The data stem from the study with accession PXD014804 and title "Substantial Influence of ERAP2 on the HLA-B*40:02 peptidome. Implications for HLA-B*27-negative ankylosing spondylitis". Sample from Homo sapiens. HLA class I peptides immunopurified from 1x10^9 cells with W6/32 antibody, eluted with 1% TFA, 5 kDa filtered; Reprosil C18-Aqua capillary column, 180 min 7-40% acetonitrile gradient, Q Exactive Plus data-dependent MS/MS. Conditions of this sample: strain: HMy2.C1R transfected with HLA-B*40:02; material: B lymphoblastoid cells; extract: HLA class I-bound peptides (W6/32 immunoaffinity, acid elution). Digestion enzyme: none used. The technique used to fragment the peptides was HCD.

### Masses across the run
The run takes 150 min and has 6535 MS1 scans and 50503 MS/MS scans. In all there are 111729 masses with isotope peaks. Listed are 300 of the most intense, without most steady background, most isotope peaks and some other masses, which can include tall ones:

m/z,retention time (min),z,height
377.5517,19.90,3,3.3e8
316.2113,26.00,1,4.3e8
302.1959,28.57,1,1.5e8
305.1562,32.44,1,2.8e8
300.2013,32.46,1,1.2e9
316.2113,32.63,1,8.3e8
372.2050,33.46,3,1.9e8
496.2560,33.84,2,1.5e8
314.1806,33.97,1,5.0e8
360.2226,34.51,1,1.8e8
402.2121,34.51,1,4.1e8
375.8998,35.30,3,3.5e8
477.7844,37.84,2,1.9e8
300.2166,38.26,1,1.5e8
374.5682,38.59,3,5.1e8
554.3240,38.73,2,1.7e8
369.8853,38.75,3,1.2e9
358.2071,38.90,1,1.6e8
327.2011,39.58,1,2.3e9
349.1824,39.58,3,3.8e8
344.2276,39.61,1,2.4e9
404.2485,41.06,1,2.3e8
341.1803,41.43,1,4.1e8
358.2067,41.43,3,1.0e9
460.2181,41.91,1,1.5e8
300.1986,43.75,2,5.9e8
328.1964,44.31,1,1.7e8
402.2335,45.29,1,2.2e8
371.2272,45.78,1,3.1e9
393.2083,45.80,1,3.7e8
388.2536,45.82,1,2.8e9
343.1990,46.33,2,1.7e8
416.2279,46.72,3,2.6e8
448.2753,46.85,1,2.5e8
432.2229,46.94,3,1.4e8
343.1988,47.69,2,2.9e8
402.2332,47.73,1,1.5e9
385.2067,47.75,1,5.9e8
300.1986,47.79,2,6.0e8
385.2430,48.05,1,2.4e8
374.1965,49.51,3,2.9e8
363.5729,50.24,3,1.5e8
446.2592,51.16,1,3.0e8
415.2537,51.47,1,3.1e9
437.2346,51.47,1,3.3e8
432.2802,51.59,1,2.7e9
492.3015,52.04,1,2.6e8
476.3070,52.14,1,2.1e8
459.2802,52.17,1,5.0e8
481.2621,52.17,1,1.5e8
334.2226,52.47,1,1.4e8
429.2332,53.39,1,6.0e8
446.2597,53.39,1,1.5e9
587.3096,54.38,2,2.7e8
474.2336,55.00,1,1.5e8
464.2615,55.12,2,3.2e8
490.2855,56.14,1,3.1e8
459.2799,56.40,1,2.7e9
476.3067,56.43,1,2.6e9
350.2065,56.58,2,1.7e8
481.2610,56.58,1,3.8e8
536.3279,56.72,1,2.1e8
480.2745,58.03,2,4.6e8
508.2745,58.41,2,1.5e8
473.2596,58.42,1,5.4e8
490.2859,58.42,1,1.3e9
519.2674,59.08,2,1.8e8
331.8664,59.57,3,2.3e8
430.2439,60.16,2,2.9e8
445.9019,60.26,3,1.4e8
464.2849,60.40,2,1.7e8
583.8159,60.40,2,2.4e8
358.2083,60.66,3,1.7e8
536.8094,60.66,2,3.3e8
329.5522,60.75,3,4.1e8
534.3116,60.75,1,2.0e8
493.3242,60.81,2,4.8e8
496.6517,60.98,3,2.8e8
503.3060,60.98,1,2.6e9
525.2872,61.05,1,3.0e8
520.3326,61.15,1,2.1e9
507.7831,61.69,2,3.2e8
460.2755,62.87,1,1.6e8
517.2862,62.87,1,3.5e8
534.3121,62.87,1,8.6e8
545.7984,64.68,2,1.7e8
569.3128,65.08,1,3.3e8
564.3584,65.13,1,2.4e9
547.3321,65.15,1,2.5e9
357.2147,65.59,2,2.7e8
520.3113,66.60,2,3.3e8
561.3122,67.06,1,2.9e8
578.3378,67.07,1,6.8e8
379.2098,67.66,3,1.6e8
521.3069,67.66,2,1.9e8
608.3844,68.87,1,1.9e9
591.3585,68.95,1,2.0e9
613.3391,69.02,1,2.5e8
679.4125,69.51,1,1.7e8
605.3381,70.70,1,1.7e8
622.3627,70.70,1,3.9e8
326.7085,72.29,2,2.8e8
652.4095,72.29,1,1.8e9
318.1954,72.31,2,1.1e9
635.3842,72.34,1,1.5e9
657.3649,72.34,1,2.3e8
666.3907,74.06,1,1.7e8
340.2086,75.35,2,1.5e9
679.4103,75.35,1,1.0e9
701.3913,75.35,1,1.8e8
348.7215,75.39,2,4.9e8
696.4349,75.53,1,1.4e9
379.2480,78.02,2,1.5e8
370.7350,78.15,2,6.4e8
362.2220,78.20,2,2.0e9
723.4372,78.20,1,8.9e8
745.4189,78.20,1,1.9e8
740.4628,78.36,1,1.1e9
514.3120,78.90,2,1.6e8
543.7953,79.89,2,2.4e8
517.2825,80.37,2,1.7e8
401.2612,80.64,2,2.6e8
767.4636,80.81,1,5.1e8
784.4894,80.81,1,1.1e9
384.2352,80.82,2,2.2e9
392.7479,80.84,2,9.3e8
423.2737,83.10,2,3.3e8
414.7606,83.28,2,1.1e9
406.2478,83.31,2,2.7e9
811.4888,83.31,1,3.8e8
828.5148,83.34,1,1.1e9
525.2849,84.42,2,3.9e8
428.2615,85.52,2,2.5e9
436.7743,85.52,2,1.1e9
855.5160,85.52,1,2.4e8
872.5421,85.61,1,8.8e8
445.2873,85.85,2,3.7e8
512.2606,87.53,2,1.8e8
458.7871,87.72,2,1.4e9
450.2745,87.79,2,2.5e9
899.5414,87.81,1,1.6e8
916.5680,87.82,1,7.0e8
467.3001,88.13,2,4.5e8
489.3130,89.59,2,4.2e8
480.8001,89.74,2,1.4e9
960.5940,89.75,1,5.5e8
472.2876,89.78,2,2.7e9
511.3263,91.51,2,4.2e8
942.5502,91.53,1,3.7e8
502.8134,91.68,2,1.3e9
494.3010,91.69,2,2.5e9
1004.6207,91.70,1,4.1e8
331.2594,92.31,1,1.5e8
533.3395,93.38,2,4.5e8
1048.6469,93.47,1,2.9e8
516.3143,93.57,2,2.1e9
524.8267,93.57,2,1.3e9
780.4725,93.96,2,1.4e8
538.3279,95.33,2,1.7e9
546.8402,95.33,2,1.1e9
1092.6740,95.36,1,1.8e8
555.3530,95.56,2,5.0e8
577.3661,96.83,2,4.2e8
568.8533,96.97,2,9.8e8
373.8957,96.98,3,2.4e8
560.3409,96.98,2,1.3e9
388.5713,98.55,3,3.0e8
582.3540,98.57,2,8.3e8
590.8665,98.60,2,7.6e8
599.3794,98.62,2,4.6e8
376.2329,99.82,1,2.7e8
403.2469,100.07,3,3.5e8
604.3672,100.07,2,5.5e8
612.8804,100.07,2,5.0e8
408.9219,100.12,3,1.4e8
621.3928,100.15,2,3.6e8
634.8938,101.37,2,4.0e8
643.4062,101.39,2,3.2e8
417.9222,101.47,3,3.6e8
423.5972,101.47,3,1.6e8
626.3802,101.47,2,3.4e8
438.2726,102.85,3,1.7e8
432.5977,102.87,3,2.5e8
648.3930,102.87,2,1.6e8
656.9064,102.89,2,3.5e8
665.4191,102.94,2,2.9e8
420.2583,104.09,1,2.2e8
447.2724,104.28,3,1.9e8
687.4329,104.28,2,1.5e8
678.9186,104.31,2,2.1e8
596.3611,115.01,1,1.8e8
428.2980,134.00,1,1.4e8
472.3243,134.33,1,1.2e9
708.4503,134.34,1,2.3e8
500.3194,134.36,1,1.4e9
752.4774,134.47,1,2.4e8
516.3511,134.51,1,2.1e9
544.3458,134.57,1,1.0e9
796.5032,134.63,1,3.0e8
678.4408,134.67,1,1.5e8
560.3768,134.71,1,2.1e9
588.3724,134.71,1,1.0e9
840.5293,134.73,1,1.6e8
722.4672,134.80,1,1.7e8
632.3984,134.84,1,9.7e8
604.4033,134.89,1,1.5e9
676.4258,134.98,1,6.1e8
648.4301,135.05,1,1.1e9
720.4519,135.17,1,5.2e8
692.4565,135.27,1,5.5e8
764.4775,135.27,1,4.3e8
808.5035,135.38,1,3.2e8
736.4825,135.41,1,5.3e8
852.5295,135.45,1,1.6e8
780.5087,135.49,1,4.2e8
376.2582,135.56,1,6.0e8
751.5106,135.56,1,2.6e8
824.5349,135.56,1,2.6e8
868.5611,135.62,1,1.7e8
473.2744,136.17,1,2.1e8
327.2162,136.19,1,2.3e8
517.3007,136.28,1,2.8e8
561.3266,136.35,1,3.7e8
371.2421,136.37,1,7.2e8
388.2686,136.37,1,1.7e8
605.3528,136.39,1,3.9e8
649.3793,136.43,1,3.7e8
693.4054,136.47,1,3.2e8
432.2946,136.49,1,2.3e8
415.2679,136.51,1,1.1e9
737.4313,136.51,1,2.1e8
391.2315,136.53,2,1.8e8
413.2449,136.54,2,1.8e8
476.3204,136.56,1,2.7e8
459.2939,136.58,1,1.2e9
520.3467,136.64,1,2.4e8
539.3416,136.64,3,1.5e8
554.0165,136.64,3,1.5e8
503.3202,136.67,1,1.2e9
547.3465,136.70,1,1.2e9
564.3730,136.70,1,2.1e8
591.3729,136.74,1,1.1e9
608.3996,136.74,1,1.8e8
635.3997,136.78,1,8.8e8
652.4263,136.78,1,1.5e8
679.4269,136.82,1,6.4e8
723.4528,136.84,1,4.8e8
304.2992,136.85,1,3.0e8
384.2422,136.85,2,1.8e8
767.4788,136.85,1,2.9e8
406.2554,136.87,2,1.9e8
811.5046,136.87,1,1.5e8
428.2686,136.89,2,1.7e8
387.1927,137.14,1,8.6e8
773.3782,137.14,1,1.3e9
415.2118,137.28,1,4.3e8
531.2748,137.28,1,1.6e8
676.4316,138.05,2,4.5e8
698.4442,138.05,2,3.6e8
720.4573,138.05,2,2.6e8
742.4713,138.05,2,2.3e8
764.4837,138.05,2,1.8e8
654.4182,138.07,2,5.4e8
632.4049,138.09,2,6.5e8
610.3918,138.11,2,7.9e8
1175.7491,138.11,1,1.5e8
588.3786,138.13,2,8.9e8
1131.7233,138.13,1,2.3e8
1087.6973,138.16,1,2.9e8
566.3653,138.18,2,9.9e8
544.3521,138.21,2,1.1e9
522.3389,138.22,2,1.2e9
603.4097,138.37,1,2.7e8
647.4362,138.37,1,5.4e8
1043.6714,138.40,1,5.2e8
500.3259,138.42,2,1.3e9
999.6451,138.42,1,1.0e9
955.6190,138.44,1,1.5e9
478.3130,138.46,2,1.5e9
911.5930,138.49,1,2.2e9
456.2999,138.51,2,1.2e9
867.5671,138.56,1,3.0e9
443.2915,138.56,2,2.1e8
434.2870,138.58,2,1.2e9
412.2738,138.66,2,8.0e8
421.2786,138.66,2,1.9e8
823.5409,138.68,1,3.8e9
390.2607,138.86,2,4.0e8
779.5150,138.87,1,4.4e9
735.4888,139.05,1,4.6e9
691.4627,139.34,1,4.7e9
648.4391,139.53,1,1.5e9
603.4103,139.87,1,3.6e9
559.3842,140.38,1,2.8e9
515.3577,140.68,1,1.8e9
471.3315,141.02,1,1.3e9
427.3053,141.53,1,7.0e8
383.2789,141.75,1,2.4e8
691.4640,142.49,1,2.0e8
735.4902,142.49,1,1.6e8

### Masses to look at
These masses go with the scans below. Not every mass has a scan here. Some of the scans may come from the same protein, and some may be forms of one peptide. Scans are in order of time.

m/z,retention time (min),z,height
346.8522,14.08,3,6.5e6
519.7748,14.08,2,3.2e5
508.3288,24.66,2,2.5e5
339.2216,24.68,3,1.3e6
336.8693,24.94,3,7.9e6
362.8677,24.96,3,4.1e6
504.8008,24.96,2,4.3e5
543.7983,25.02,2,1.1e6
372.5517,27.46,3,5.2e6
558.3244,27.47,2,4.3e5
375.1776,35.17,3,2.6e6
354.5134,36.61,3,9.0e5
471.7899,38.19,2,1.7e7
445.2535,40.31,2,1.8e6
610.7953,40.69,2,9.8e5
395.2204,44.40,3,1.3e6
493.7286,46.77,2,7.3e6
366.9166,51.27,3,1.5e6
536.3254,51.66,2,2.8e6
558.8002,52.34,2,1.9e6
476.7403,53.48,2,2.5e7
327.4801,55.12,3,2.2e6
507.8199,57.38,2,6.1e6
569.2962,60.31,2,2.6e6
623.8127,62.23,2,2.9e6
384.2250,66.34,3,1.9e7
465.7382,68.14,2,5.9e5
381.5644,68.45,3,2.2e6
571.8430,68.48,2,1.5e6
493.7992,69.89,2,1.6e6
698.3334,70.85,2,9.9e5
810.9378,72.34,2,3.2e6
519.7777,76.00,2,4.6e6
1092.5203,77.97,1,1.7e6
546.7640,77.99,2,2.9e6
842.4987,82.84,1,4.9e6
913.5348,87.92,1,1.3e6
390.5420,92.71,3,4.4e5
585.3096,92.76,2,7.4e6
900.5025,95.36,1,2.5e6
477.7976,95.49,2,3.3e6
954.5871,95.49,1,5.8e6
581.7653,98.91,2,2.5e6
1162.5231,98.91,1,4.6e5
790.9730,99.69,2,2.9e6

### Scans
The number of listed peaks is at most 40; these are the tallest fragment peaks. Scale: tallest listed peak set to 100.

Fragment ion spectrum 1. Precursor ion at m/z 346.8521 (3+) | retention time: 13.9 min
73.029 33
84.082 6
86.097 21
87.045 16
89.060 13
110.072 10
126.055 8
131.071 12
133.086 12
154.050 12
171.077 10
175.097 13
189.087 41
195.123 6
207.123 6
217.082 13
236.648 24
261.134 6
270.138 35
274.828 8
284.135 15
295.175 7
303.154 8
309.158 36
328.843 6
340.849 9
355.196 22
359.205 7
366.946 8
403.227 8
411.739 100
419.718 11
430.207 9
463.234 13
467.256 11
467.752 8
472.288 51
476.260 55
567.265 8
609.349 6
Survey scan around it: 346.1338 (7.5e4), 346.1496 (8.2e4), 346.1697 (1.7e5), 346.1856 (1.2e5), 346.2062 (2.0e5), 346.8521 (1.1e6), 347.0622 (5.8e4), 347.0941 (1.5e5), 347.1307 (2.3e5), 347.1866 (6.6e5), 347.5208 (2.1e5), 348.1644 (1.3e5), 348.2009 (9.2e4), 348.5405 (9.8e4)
Identified fragments: 86.097: immonium L/I, 110.072: immonium H, 189.087: a_2, 217.082: b_2, 236.648: y_4^2, 274.828: y_7^3, 284.135: b_5^2, 340.849: prec-18^3, 403.227: y_7-17^2, 411.739: y_7^2, 430.207: b_4, 467.256: y_8-18^2, 467.752: y_8-17^2, 472.288: y_4, 476.260: y_8^2, 567.265: b_5, 609.349: y_5
Sequence: SEGRHPRSL
Confidence in the match: 99%

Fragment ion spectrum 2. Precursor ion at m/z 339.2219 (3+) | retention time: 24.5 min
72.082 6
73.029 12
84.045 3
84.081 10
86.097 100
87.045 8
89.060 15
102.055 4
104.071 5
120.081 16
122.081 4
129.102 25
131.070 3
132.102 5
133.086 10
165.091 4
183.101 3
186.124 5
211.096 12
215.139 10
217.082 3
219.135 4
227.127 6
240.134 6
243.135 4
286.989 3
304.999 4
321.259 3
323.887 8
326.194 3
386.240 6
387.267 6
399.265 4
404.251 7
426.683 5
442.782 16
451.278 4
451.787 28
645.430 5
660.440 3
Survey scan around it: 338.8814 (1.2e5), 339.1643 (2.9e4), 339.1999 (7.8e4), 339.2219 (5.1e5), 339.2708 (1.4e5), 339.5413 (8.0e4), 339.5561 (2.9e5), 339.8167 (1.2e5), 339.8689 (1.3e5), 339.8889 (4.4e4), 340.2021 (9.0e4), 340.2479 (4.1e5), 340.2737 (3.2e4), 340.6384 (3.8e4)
Identified fragments: 84.045: immonium E-18, 84.081: immonium K-17, 86.097: immonium L/I, 102.055: immonium E, 132.102: y_1, 186.124: internal-GK, 215.139: a_2, 219.135: y_2, 243.135: b_2, 386.240: y_4-18, 387.267: y_7^2, 399.265: b_7^2, 404.251: y_4, 442.782: b_8^2, 451.787: y_8^2, 645.430: y_6
Sequence: LEKKIGKSI
Confidence in the match: 99%

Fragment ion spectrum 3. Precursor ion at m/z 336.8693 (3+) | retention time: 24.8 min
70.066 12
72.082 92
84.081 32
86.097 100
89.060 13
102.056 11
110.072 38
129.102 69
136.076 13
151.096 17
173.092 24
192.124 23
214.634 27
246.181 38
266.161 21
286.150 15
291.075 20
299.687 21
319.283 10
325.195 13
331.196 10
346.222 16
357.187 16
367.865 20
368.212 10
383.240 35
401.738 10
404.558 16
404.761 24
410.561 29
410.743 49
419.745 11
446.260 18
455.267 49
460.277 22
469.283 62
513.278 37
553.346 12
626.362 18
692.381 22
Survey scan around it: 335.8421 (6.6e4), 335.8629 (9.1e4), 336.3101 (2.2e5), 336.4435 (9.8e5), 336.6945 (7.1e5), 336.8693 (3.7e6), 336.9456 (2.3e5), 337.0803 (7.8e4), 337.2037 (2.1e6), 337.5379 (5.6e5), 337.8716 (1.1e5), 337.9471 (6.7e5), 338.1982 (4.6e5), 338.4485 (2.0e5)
Identified fragments: 72.082: immonium V, 84.081: immonium K-17, 86.097: immonium L/I, 102.056: immonium E, 110.072: immonium H, 173.092: a_2, 192.124: y_3^2, 246.181: y_2, 266.161: internal-HK, 286.150: internal-ER, 331.196: prec-17^3, 357.187: b_3, 383.240: y_3, 404.761: y_7^2, 446.260: b_8^2, 460.277: y_8-18^2, 469.283: y_8^2, 513.278: b_5, 553.346: y_5, 626.362: b_6
Sequence: AERVGLHKV
Confidence in the match: 99%

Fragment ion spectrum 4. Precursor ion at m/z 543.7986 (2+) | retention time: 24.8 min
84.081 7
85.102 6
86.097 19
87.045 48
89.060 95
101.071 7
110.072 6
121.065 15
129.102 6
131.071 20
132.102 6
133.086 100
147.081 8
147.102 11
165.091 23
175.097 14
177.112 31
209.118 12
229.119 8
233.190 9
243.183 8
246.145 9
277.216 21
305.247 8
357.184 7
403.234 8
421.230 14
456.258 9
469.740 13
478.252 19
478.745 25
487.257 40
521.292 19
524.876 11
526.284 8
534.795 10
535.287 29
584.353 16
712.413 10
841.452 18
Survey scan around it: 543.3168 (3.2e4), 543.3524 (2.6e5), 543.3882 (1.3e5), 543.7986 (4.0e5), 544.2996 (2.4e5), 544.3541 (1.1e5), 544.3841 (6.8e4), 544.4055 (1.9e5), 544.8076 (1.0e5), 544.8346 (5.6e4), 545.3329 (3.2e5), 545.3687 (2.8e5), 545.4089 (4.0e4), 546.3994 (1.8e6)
Identified fragments: 84.081: immonium K-17, 86.097: immonium L/I, 101.071: immonium Q, 132.102: y_1, 229.119: y_2-17, 246.145: y_2, 357.184: b_3, 421.230: b_7^2, 456.258: b_4, 469.740: b_8-17^2, 478.252: b_8^2, 534.795: prec-18^2, 535.287: prec-17^2, 584.353: b_5, 712.413: b_6, 841.452: b_7
Sequence: AERVKQENL
Confidence in the match: 99%

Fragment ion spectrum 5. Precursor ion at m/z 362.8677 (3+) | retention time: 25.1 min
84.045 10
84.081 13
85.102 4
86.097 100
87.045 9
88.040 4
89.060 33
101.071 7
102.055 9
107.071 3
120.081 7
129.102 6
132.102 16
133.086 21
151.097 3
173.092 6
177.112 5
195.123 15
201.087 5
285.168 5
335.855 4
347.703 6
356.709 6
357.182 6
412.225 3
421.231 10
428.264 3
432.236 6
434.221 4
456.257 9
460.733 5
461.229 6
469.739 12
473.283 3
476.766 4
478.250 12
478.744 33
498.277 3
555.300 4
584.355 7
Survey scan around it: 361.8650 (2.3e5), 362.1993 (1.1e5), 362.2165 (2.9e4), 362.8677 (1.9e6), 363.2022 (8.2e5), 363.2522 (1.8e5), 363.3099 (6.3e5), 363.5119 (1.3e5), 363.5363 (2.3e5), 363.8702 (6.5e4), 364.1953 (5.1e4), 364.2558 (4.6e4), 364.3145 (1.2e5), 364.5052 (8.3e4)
Same neutral mass as scan 4, in a different charge state and at about the same time. Shared peaks include scan 4's b_4, b_5, b_7^2, b_8^2 and y_1.
Identified fragments: 84.045: immonium E-18, 84.081: immonium K-17, 86.097: immonium L/I, 101.071: immonium Q, 102.055: immonium E, 132.102: y_1, 173.092: a_2, 201.087: b_2, 347.703: b_6-18^2, 356.709: b_6^2, 412.225: b_7-18^2, 421.231: b_7^2, 428.264: a_4, 456.257: b_4, 469.739: b_8-17^2, 478.250: b_8^2, 584.355: b_5
Sequence: AERVKQENL
Confidence in the match: 99%

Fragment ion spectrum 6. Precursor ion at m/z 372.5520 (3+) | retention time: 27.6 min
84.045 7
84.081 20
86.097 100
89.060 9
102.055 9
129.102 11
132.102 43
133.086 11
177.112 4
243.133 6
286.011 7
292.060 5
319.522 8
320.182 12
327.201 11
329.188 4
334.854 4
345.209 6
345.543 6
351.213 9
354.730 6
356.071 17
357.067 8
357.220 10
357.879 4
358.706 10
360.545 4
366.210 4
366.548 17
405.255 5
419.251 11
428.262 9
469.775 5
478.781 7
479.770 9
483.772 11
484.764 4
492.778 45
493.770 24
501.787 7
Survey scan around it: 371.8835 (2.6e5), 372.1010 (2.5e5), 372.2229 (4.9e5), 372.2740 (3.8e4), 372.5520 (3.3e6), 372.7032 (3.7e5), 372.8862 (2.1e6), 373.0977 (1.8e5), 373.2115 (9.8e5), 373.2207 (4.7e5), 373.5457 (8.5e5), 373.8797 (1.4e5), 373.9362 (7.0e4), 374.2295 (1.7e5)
Identified fragments: 84.045: immonium E-18, 84.081: immonium K-17, 86.097: immonium L/I, 102.055: immonium E, 132.102: y_1, 243.133: y_2-18, 329.188: a_3, 354.730: b_6-18^2, 366.548: prec-18^3, 419.251: b_7-18^2, 428.262: b_7^2, 483.772: b_8-18^2, 492.778: b_8^2
Sequence: AERKKIEEL
Confidence in the match: 85%

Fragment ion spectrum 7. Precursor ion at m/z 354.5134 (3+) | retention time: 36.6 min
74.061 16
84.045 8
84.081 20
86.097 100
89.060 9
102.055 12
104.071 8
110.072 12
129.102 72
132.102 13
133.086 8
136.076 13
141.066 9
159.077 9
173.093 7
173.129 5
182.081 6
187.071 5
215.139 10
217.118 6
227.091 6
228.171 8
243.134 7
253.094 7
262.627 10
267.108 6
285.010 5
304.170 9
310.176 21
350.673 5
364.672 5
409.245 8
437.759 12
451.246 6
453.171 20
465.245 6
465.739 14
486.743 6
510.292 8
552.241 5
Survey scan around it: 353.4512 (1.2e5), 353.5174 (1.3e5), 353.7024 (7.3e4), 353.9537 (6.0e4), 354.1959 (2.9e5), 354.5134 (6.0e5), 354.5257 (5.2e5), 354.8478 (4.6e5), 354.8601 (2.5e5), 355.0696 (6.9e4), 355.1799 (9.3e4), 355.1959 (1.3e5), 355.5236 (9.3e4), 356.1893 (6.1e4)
Identified fragments: 74.061: immonium T, 84.045: immonium E-18, 84.081: immonium K-17, 102.055: immonium E, 110.072: immonium H, 136.076: immonium Y, 173.093: a_2, 182.081: y_1, 227.091: b_4^2, 310.176: y_2, 409.245: y_3, 453.171: b_4, 486.743: y_8-18^2, 510.292: y_4, 552.241: b_5
Sequence: AEHDVTVKY
Confidence in the match: 99%

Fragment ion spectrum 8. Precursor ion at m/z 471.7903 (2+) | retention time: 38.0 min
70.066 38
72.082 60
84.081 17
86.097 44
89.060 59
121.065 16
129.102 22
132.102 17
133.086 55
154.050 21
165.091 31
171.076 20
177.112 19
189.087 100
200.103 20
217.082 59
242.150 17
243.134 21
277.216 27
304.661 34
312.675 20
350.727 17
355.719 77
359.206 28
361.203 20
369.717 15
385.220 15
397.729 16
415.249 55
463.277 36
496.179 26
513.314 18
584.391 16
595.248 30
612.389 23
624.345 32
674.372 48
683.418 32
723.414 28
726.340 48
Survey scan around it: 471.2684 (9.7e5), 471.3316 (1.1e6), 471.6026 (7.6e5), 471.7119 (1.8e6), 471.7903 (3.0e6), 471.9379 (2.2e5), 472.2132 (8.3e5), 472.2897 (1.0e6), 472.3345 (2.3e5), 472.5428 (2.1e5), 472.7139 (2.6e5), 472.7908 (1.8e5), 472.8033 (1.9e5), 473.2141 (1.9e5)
Identified fragments: 72.082: immonium V, 84.081: immonium K-17, 86.097: immonium L/I, 132.102: y_1, 242.150: y_2-18, 243.134: y_2-17, 385.220: b_3, 397.729: b_7-17^2, 463.277: prec-17^2, 513.314: b_4, 584.391: a_5, 612.389: b_5, 683.418: b_6
Sequence: REVKVAQL
Confidence in the match: 98%

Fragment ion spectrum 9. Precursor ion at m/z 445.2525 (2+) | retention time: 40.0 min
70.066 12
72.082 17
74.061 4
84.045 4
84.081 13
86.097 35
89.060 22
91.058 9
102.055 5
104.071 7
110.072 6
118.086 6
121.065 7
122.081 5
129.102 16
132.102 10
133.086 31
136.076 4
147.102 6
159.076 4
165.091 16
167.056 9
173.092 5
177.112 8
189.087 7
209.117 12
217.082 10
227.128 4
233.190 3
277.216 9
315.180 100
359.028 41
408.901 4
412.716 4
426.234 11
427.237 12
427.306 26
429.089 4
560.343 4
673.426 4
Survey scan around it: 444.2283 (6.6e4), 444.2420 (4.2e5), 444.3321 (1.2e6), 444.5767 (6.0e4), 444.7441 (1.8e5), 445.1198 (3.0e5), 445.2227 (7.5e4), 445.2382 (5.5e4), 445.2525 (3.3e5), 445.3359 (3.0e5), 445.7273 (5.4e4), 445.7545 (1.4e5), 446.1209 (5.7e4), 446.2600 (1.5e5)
Identified fragments: 74.061: immonium T, 84.045: immonium E-18, 84.081: immonium K-17, 86.097: immonium L/I, 102.055: immonium E, 132.102: y_1, 189.087: a_2, 217.082: b_2, 560.343: y_5, 673.426: y_6
Sequence: SELAQTKL
Confidence in the match: 60%

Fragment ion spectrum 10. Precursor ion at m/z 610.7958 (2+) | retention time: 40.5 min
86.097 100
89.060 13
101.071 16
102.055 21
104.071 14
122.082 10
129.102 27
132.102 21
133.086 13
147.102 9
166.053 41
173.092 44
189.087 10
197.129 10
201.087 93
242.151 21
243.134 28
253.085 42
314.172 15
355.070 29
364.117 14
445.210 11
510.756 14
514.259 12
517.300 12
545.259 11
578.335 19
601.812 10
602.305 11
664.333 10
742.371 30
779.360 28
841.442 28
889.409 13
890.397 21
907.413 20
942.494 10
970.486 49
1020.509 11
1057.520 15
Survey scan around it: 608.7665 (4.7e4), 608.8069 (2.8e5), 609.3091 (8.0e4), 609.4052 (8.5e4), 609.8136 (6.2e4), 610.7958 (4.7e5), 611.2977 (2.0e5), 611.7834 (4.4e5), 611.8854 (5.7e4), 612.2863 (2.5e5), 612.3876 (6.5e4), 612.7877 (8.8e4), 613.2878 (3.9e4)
Identified fragments: 86.097: immonium L/I, 101.071: immonium Q, 102.055: immonium E, 132.102: y_1, 173.092: a_2, 201.087: b_2, 242.151: internal-IQ, 243.134: y_2-18, 314.172: b_3, 445.210: y_7-18^2, 510.756: y_8^2, 517.300: y_4, 664.333: y_5, 779.360: y_6, 889.409: y_7-18, 890.397: y_7-17, 907.413: y_7, 1020.509: y_8
Sequence: AEIQDM(+15.99)KQEL
Confidence in the match: 99%

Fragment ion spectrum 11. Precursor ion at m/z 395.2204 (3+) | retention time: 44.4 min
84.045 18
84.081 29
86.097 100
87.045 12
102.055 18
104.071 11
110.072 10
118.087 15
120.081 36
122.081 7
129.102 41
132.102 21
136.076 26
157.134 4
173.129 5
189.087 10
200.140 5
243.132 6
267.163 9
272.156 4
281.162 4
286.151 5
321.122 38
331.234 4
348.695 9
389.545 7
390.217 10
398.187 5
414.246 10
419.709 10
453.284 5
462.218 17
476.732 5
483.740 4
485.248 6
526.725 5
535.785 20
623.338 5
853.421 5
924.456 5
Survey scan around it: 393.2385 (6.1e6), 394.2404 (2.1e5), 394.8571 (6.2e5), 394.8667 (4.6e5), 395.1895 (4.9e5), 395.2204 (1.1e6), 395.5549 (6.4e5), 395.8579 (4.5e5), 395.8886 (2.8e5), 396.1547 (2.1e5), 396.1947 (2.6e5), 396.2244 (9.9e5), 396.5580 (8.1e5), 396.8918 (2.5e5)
Identified fragments: 84.045: immonium E-18, 84.081: immonium K-17, 86.097: immonium L/I, 102.055: immonium E, 120.081: immonium F, 132.102: y_1, 136.076: immonium Y, 200.140: internal-AK, 272.156: b_4-18^2, 281.162: b_4^2, 286.151: b_2, 331.234: y_3, 389.545: prec-17^3, 414.246: b_3, 623.338: y_5, 853.421: b_6, 924.456: b_7
Sequence: REKFYEAKL
Confidence in the match: 99%

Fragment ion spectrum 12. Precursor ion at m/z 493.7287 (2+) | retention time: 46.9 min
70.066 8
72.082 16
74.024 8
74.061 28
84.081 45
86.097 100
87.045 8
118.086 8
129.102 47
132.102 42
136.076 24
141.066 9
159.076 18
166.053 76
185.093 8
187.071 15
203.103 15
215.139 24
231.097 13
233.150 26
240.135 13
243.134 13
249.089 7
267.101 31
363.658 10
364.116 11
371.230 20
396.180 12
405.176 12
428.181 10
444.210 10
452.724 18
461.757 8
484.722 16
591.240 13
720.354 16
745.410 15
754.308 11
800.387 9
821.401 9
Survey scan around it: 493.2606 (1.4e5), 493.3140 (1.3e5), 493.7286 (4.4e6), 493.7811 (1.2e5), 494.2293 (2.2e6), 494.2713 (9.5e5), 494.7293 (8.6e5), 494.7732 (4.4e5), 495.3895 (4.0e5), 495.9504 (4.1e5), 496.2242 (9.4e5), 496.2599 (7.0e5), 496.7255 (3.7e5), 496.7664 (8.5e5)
Identified fragments: 74.061: immonium T, 84.081: immonium K-17, 86.097: immonium L/I, 166.053: y_1, 203.103: y_2-64, 240.135: b_2-18, 249.089: y_2-18, 267.101: y_2, 364.116: y_3-18, 371.230: b_3, 484.722: prec-18^2, 720.354: b_6, 821.401: b_7
Sequence: KEISFDTM(+15.99)
Confidence in the match: 85%
Alternatives: GEKEM(+15.99)YTL (5%)
Another sequence also explains some of the peaks.

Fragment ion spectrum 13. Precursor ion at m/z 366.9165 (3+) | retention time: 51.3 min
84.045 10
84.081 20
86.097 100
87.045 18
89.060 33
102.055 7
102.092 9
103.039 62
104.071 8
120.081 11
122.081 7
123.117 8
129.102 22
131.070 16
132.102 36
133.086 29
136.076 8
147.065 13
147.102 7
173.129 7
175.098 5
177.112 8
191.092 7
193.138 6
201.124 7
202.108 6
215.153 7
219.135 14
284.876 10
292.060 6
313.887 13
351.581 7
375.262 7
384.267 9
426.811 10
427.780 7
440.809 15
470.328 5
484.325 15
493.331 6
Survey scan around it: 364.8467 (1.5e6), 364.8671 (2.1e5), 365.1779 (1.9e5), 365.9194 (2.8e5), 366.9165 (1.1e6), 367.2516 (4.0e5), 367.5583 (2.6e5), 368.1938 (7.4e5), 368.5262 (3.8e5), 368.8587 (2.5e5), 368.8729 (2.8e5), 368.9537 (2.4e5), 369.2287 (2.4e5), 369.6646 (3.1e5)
Identified fragments: 84.045: immonium Q-17, 84.081: immonium K-17, 86.097: immonium L/I, 132.102: y_1, 201.124: y_2-18, 219.135: y_2, 375.262: b_6-18^2, 384.267: b_6^2, 440.809: b_7^2, 484.325: b_8^2
Sequence: RQLKKLISL
Confidence in the match: 60%
Alternatives: KQLRKLLLS (10%)
Another sequence also explains some of the peaks.

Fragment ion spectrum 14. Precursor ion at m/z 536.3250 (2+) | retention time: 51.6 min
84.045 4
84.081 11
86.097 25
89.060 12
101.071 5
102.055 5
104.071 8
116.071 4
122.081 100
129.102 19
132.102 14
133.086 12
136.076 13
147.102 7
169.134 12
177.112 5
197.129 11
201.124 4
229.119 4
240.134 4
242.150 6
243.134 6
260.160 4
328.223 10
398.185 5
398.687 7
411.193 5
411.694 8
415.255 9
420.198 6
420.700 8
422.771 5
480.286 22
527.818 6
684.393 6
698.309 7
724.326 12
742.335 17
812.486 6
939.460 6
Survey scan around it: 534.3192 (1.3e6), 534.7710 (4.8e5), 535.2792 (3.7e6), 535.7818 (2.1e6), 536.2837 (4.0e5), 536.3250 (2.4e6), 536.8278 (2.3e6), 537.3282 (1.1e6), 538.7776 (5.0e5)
Identified fragments: 84.045: immonium E-18, 84.081: immonium K-17, 86.097: immonium L/I, 101.071: immonium Q, 102.055: immonium E, 132.102: y_1, 240.134: b_2-18, 242.150: y_2-18, 243.134: y_2-17, 260.160: y_2, 527.818: prec-17^2, 684.393: b_6, 812.486: b_7
Sequence: KEAEIIKQL
Confidence in the match: 85%

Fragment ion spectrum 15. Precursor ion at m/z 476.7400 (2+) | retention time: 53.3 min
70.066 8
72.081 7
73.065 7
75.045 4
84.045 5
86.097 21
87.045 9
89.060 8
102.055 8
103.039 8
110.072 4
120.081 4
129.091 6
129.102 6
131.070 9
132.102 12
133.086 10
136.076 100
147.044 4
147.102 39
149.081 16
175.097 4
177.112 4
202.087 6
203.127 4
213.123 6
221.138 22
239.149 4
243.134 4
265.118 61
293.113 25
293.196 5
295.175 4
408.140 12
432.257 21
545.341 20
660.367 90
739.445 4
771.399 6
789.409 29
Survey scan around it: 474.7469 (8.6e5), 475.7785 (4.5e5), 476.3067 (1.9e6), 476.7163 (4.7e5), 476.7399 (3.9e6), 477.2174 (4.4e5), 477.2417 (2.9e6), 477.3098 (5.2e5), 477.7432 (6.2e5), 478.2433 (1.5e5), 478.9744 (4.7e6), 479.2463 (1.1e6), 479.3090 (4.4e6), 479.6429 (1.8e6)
Identified fragments: 84.045: immonium E-18, 86.097: immonium L/I, 102.055: immonium E, 132.102: y_1, 136.076: immonium Y, 265.118: a_2, 293.113: b_2, 408.140: b_3, 432.257: y_4, 545.341: y_5, 660.367: y_6, 771.399: y_7-18, 789.409: y_7
Sequence: YEDISRGL
Confidence in the match: 80%
Alternatives: YEDLERK (10%); YEDGSIRI (5%)
Another sequence also explains some of the peaks.

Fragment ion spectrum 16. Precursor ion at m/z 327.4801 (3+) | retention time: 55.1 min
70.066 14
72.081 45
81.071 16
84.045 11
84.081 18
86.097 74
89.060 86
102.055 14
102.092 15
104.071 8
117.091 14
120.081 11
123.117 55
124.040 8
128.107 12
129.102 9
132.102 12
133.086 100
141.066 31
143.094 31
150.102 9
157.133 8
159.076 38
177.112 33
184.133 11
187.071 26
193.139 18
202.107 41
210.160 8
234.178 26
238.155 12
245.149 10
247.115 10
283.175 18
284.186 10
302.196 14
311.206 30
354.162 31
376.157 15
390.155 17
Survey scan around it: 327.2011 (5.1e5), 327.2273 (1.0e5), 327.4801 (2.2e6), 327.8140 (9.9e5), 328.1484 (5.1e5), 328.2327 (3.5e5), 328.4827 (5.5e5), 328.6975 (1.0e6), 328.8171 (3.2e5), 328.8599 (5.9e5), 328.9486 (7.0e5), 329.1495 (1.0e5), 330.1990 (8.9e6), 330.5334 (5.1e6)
Identified fragments: -
Sequence: unknown

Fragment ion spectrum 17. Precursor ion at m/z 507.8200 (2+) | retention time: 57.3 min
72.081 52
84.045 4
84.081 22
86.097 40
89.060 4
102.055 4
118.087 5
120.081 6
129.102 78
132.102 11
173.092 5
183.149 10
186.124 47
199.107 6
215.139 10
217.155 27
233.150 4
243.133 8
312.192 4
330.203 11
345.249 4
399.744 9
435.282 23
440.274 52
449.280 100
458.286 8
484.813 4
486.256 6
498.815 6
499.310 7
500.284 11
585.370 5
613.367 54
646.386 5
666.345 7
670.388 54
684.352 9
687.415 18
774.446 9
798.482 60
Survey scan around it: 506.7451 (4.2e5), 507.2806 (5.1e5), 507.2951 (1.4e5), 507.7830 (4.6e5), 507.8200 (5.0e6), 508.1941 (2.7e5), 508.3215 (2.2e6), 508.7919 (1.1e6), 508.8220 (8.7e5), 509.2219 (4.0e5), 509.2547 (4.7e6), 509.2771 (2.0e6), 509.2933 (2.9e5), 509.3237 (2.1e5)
Identified fragments: 72.081: immonium V, 84.045: immonium E-18, 84.081: immonium K-17, 86.097: immonium L/I, 102.055: immonium E, 118.087: y_1, 186.124: internal-GK, 215.139: internal-TL, 217.155: y_2, 345.249: y_3, 399.744: b_7^2, 440.274: b_8-18^2, 449.280: b_8^2, 498.815: prec-18^2, 499.310: prec-17^2, 500.284: b_4, 585.370: a_5, 613.367: b_5, 670.388: b_6, 798.482: b_7
Sequence: RETLLGKVV
Confidence in the match: 99%

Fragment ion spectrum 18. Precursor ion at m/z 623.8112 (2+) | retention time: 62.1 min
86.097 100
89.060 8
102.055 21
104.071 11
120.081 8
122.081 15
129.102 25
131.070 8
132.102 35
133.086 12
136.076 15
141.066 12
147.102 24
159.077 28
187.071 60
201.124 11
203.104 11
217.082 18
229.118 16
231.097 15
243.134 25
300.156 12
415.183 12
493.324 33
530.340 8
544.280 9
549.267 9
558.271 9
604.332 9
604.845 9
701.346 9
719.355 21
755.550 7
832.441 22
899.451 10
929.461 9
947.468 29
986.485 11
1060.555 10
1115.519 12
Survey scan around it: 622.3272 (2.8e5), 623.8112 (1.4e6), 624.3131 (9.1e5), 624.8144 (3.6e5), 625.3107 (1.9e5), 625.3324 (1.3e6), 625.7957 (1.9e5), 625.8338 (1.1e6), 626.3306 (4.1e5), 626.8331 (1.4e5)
Identified fragments: 86.097: immonium L/I, 102.055: immonium E, 132.102: y_1, 159.077: a_2, 187.071: b_2, 201.124: internal-LD-28, 217.082: internal-SE, 229.118: internal-LD, 243.134: y_2-18, 300.156: b_3, 415.183: b_4, 558.271: b_10^2, 604.332: y_5, 701.346: y_6-18, 719.355: y_6, 832.441: y_7, 899.451: b_8, 929.461: y_8-18, 947.468: y_8, 986.485: b_9, 1060.555: y_9, 1115.519: b_10
Sequence: GELDLDKQSEL
Confidence in the match: 99%

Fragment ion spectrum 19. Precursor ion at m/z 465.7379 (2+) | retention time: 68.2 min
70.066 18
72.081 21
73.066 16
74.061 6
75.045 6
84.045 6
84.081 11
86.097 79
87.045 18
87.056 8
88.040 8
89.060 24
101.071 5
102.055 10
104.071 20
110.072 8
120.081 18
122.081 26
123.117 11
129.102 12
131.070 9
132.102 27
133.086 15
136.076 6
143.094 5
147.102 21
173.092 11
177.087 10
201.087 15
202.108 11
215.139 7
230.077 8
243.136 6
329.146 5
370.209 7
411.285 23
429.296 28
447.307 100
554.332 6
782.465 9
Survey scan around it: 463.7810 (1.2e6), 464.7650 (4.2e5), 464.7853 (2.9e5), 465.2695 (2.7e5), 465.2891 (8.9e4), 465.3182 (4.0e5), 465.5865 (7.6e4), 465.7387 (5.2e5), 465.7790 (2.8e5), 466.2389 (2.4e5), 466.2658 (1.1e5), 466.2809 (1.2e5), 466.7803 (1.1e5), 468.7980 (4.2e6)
Identified fragments: 74.061: immonium T, 86.097: immonium L/I, 87.056: a_1, 88.040: immonium D, 110.072: immonium H, 120.081: immonium F, 132.102: y_1, 215.139: y_2-18, 230.077: b_2, 370.209: y_3, 554.332: y_5
Sequence: NDFAIHTL
Confidence in the match: 90%

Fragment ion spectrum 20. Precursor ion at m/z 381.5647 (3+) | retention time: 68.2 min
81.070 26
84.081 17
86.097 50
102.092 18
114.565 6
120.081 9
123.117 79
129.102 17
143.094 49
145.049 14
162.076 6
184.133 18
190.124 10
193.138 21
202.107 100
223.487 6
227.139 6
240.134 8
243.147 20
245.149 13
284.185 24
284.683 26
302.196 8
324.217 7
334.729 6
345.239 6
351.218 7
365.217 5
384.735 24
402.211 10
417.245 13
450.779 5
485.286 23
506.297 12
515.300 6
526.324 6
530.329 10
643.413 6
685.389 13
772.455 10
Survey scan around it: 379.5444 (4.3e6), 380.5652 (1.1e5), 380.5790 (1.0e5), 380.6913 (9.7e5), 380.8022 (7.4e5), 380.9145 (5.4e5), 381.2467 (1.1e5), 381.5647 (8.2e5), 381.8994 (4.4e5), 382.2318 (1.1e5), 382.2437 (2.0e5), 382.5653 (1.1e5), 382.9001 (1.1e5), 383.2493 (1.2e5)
Identified fragments: 84.081: immonium K-17, 86.097: immonium L/I, 417.245: y_3, 450.779: y_7^2, 506.297: b_8^2, 515.300: y_8^2, 530.329: y_4, 643.413: y_5, 772.455: y_6
Sequence: IEKELLERL
Confidence in the match: 99%

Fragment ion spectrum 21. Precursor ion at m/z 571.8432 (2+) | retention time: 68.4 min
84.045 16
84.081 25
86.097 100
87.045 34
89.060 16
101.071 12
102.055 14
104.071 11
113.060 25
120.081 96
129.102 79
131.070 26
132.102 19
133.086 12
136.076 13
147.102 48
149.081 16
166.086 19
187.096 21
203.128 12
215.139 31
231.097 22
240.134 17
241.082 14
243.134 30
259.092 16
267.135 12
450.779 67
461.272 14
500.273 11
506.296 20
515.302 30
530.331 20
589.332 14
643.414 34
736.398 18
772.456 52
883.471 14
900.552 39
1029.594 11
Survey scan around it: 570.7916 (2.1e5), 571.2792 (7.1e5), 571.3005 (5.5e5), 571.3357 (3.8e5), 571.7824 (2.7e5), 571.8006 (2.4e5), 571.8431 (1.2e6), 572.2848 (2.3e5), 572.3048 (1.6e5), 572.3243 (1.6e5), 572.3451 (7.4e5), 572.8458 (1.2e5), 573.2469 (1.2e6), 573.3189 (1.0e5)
The same neutral mass as scan 20, at another charge and at about the same time. Shared peaks include that scan's b_8^2, y_4, y_5, y_6, y_7^2 and y_8^2.
Identified fragments: 84.045: immonium E-18, 84.081: immonium K-17, 86.097: immonium L/I, 102.055: immonium E, 132.102: y_1, 215.139: a_2, 243.134: b_2, 450.779: y_7^2, 500.273: b_4, 506.296: b_8^2, 515.302: y_8^2, 530.331: y_4, 643.414: y_5, 772.456: y_6, 900.552: y_7, 1029.594: y_8
Sequence: IEKELLERL
Confidence in the match: 99%

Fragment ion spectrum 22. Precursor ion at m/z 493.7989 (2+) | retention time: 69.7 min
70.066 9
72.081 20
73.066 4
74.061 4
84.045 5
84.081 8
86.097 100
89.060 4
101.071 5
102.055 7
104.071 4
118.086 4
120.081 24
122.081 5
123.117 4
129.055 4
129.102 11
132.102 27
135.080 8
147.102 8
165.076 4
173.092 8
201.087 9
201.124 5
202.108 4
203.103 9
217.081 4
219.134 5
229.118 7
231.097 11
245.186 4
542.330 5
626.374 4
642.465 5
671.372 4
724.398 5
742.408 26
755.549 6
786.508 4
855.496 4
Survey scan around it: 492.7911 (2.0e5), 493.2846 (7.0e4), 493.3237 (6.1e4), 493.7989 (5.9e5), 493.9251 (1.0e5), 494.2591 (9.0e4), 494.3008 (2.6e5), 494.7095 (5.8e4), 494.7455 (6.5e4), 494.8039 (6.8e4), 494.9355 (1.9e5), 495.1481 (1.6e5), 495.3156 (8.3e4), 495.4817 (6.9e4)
Identified fragments: 74.061: immonium T, 84.045: immonium E-18, 84.081: immonium K-17, 86.097: immonium L/I, 101.071: immonium Q, 102.055: immonium E, 132.102: y_1, 173.092: a_2, 201.087: b_2, 203.103: internal-ET-28, 231.097: internal-ET, 245.186: y_2, 671.372: b_6, 724.398: b_7-18, 742.408: b_7, 786.508: y_7, 855.496: b_8
Sequence: AETKLQAIL
Confidence in the match: 95%

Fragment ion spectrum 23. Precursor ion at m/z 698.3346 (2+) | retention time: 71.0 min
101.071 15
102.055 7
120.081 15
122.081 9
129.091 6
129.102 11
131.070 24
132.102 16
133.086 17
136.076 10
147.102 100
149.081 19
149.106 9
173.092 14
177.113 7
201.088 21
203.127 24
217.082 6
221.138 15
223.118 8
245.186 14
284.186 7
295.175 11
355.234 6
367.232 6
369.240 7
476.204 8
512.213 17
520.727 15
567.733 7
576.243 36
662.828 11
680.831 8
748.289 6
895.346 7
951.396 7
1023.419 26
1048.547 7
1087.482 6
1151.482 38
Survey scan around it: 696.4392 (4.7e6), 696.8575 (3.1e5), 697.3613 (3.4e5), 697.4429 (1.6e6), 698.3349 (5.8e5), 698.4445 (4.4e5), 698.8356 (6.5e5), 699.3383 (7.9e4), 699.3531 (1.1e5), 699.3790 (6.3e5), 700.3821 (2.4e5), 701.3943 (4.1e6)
Identified fragments: 101.071: immonium Q, 102.055: immonium E, 120.081: immonium F, 132.102: y_1, 173.092: a_2, 201.088: b_2, 245.186: y_2, 355.234: y_3-18, 512.213: b_8^2, 567.733: b_9-17^2, 576.243: b_9^2, 748.289: b_6, 1023.419: b_8, 1048.547: y_8, 1087.482: b_9-64, 1151.482: b_9
Sequence: AEM(+15.99)DERFQQIL
Confidence in the match: 99%

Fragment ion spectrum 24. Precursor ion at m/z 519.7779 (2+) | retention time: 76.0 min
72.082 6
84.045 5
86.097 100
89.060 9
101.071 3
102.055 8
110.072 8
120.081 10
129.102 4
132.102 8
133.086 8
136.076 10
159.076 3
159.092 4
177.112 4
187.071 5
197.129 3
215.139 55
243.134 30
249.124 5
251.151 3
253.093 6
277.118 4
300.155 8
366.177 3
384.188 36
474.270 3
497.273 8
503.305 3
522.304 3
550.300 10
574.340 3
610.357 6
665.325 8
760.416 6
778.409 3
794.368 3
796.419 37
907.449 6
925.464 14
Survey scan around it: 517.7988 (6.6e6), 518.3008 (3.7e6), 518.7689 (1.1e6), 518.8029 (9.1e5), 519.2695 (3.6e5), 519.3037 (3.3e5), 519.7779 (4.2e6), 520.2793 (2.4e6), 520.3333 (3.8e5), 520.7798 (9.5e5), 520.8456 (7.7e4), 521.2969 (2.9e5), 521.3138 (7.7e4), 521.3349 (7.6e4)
Identified fragments: 84.045: immonium E-18, 86.097: immonium L/I, 102.055: immonium E, 110.072: immonium H, 132.102: y_1, 159.076: internal-EG-28, 187.071: internal-EG, 215.139: a_2, 243.134: b_2, 251.151: internal-IH, 253.093: internal-HD, 300.155: b_3, 366.177: y_3-18, 384.188: y_3, 497.273: y_4, 610.357: y_5, 778.409: y_7-18, 796.419: y_7, 907.449: b_8, 925.464: y_8
Sequence: LEGELIHDL
Confidence in the match: 99%

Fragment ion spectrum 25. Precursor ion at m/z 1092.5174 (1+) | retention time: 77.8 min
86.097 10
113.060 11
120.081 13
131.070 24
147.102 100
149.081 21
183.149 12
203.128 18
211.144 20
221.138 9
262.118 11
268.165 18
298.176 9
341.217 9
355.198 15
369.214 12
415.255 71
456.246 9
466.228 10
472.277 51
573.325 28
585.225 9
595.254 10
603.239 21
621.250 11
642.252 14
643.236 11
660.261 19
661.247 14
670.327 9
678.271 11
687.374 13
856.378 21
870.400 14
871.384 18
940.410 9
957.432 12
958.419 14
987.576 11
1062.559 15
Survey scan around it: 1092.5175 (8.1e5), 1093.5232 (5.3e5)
Identified fragments: 86.097: immonium L/I, 120.081: immonium F, 183.149: internal-PL-28, 211.144: internal-PL, 262.118: internal-FN, 268.165: internal-GPL, 298.176: internal-PLS, 355.198: internal-GPLS, 369.214: internal-TGPL, 415.255: y_4, 472.277: y_5, 573.325: y_6, 603.239: b_5-18, 621.250: b_5, 660.261: b_6-18, 661.247: b_6-17, 678.271: b_6, 687.374: y_7, 870.400: b_8-18, 871.384: b_8-17, 957.432: b_9-18, 958.419: b_9-17
Sequence: EEFNTGPLSV
Confidence in the match: 90%

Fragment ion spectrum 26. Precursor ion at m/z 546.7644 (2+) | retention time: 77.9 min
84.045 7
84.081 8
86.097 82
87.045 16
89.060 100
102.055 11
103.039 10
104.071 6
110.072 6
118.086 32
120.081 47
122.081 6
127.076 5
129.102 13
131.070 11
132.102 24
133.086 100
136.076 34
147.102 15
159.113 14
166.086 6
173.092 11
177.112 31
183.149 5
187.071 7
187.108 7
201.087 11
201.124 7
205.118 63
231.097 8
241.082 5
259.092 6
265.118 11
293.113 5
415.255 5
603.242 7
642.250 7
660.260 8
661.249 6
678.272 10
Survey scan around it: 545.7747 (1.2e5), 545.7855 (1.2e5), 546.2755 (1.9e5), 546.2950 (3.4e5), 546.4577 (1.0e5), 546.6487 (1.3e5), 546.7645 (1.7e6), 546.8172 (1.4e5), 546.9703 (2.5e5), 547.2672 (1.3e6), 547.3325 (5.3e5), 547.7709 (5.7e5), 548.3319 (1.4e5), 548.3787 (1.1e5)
Identified fragments: 84.045: immonium E-18, 86.097: immonium L/I, 102.055: a_1, 118.086: y_1, 120.081: immonium F, 187.108: y_2-18, 205.118: y_2, 231.097: a_2, 241.082: b_2-18, 259.092: b_2, 415.255: y_4, 603.242: b_5-18, 660.260: b_6-18, 661.249: b_6-17, 678.272: b_6
Sequence: EEFNTGPLSV
Confidence in the match: 90%

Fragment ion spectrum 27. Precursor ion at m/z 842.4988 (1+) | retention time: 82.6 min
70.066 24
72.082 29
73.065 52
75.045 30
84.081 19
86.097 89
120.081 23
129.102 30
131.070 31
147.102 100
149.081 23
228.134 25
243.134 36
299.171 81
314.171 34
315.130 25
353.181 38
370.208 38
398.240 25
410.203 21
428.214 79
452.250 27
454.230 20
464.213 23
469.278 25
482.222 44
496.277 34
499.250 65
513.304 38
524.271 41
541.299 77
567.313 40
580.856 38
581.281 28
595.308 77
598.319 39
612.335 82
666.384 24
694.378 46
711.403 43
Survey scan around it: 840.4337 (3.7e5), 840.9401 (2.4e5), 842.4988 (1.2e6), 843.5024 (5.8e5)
Identified fragments: 72.082: immonium V, 86.097: immonium L/I, 243.134: b_2, 299.171: internal-ANI, 314.171: b_3, 315.130: internal-EAN, 398.240: internal-ANIV, 410.203: b_4-18, 428.214: b_4, 513.304: a_5, 524.271: b_5-17, 541.299: b_5, 694.378: b_7-17, 711.403: b_7
Sequence: IEANIVAL
Confidence in the match: 50%
Alternatives: LEAVAGAVL (35%)
Another sequence also explains some of the peaks.

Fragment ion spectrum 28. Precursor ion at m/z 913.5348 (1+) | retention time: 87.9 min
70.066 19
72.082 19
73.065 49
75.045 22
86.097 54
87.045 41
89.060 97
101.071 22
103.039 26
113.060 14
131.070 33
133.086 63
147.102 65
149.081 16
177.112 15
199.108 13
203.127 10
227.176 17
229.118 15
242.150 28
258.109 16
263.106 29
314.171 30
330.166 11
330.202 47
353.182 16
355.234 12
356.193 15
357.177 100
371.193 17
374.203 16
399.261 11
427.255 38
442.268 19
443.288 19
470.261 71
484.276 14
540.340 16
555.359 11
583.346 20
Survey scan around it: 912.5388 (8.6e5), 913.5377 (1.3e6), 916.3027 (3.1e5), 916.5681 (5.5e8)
Identified fragments: 86.097: immonium L/I, 101.071: immonium Q, 314.171: b_3, 355.234: internal-LIQ, 356.193: y_3-18, 374.203: y_3, 399.261: a_4, 427.255: b_4, 470.261: y_4-17, 540.340: b_5, 583.346: y_5-17
Sequence: LEALIQNL
Confidence in the match: 90%

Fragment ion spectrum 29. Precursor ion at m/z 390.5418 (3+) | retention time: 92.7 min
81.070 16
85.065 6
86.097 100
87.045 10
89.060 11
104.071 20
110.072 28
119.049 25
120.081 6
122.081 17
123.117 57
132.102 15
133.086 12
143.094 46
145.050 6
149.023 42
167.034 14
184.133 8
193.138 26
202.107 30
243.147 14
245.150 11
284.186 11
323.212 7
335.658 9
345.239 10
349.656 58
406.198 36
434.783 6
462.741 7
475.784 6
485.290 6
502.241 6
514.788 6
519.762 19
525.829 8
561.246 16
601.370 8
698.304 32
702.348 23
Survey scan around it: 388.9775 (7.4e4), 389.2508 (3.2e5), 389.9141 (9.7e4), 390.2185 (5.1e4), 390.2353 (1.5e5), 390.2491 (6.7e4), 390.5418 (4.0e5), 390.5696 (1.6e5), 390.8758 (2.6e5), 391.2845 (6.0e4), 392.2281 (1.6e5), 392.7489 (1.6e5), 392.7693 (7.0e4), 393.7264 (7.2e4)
Identified fragments: 86.097: immonium L/I, 110.072: immonium H, 120.081: immonium F, 132.102: y_1, 349.656: b_5^2, 406.198: b_6^2, 462.741: b_7^2, 519.762: b_8^2, 561.246: b_4, 698.304: b_5
Sequence: HEFFHILNL
Confidence in the match: 99%

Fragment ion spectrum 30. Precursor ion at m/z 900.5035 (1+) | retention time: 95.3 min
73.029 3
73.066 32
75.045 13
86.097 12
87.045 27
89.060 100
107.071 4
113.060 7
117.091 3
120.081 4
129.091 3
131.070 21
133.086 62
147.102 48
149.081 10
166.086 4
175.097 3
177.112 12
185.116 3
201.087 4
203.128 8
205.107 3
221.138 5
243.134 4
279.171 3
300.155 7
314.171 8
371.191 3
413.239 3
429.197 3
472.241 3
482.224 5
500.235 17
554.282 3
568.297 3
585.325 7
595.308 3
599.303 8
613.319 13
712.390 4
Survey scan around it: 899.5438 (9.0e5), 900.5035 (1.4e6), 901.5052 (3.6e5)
Identified fragments: 86.097: immonium L/I, 314.171: b_3, 371.191: b_4, 472.241: a_5, 482.224: b_5-18, 500.235: b_5, 585.325: a_6, 595.308: b_6-18, 613.319: b_6, 712.390: b_7
Sequence: VDVGELVGL
Confidence in the match: 50%
Alternatives: GELEAIVGL (35%)
Another sequence also explains some of the peaks.

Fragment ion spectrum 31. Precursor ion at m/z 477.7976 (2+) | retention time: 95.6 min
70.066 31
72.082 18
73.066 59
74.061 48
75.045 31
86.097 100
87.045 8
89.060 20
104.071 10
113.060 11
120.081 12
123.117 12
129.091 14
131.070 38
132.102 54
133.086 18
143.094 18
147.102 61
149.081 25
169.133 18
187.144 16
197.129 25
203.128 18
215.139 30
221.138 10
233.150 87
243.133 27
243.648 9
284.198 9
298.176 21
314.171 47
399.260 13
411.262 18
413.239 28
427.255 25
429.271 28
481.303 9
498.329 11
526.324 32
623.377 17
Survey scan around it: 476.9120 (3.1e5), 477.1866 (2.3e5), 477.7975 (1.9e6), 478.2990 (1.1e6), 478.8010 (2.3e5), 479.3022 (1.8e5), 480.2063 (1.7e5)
Identified fragments: 70.066: immonium P, 72.082: immonium V, 74.061: immonium T, 86.097: immonium L/I, 132.102: y_1, 169.133: internal-VP-28, 197.129: internal-VP, 215.139: a_2, 233.150: y_2, 243.133: b_2, 284.198: internal-ALV, 298.176: internal-PVT, 314.171: b_3, 399.260: a_4, 411.262: y_4-18, 413.239: internal-EALV, 427.255: b_4, 429.271: y_4, 498.329: a_5, 526.324: b_5, 623.377: b_6
Sequence: LEALVPVTI
Confidence in the match: 99%

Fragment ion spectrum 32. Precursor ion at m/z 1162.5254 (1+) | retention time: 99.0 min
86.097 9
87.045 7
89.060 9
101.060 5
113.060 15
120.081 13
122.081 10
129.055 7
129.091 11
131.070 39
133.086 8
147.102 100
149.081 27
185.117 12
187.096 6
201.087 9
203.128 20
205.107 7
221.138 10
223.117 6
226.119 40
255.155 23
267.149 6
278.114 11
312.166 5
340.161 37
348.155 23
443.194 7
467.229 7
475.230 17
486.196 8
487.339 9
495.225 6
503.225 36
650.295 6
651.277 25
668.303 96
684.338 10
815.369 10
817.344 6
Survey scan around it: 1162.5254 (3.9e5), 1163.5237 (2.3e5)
Identified fragments: 120.081: immonium F, 201.087: b_2, 340.161: internal-PQN, 348.155: b_3, 443.194: y_3, 467.229: a_4, 495.225: b_4, 503.225: internal-PQNY, 651.277: y_5-17, 668.303: y_5, 815.369: y_6, 817.344: b_7-17
Sequence: AEFFPQNYF
Confidence in the match: 99%

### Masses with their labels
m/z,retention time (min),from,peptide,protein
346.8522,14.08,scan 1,SEGRHPRSL,C1orf43
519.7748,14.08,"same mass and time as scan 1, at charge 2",SEGRHPRSL,C1orf43
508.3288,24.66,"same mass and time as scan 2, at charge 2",LEKKIGKSI,EEF2K
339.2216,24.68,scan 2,LEKKIGKSI,EEF2K
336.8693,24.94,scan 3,AERVGLHKV,TOP2A
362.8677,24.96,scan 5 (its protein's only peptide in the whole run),AERVKQENL,RPIA (rests on one peptide)
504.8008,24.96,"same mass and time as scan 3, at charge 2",AERVGLHKV,TOP2A
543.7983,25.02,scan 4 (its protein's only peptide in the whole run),AERVKQENL,RPIA (rests on one peptide)
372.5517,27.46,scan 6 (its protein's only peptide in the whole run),AERKKIEEL,CWC25 (rests on one peptide)
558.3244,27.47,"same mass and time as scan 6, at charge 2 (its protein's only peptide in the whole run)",AERKKIEEL,CWC25 (rests on one peptide)
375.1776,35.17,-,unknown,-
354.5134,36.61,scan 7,AEHDVTVKY,PM20D2
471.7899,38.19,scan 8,REVKVAQL,TOP2A (or a close relative)
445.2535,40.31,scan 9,SELAQTKL (uncertain),-
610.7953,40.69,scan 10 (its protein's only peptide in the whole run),AEIQDM(+15.99)KQEL,GET1 (rests on one peptide)
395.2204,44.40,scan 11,REKFYEAKL,PCM1
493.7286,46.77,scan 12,KEISFDTM(+15.99),EIF3M
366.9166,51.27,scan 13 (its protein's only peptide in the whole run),RQLKKLISL (uncertain),"AIG1, if the peptide is right (rests on one peptide)"
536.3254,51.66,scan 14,KEAEIIKQL,RNF20
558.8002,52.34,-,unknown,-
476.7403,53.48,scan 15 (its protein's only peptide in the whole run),YEDISRGL (uncertain),"CD79A, if the peptide is right (rests on one peptide)"
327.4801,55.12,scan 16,unknown,-
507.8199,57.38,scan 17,RETLLGKVV,TELO2
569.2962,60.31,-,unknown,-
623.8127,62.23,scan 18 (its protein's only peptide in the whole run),GELDLDKQSEL,KIFBP (rests on one peptide)
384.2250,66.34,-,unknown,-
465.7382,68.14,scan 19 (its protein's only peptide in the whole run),NDFAIHTL,ITFG1 (rests on one peptide)
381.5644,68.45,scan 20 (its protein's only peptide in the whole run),IEKELLERL,MAK16 (rests on one peptide)
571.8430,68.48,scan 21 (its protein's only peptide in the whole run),IEKELLERL,MAK16 (rests on one peptide)
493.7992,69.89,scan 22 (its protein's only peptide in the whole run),AETKLQAIL,EPRS1 (rests on one peptide)
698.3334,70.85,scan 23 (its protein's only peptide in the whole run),AEM(+15.99)DERFQQIL,LRSAM1 (rests on one peptide)
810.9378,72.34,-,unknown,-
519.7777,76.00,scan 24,LEGELIHDL,EIF3M
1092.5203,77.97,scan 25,EEFNTGPLSV,SNRPD2
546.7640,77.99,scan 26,EEFNTGPLSV,SNRPD2
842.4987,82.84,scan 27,IEANIVAL (only a guess),-
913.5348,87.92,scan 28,LEALIQNL,HDLBP
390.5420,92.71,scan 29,HEFFHILNL,CNOT8
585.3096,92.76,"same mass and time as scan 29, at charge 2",HEFFHILNL,CNOT8
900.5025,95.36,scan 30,VDVGELVGL (uncertain),-
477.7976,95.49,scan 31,LEALVPVTI,HDLBP
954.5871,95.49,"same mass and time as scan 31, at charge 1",LEALVPVTI,HDLBP
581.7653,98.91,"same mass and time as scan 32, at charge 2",AEFFPQNYF,TELO2
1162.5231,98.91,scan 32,AEFFPQNYF,TELO2
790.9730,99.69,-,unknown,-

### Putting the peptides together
- Scans 3 and 8: 2 peptides of DNA topoisomerase 2-alpha (TOP2A, P11388). These scans cover residues 740-747 and 980-988 of its 1531 residues. 1 of the peptides could also come from a close relative.
- Scans 12 and 24: 2 peptides of Eukaryotic translation initiation factor 3 subunit M (EIF3M, Q7L2H7). These scans cover residues 232-240 and 290-297 of its 374 residues.
- Scans 17 and 32: 2 peptides of Telomere length regulation protein TEL2 homolog (TELO2, Q9Y4R8). These scans cover residues 153-161 and 177-185 of its 837 residues.
- Scans 28 and 31: 2 peptides of Vigilin (HDLBP, Q00341). These scans cover residues 790-797 and 967-975 of its 1268 residues.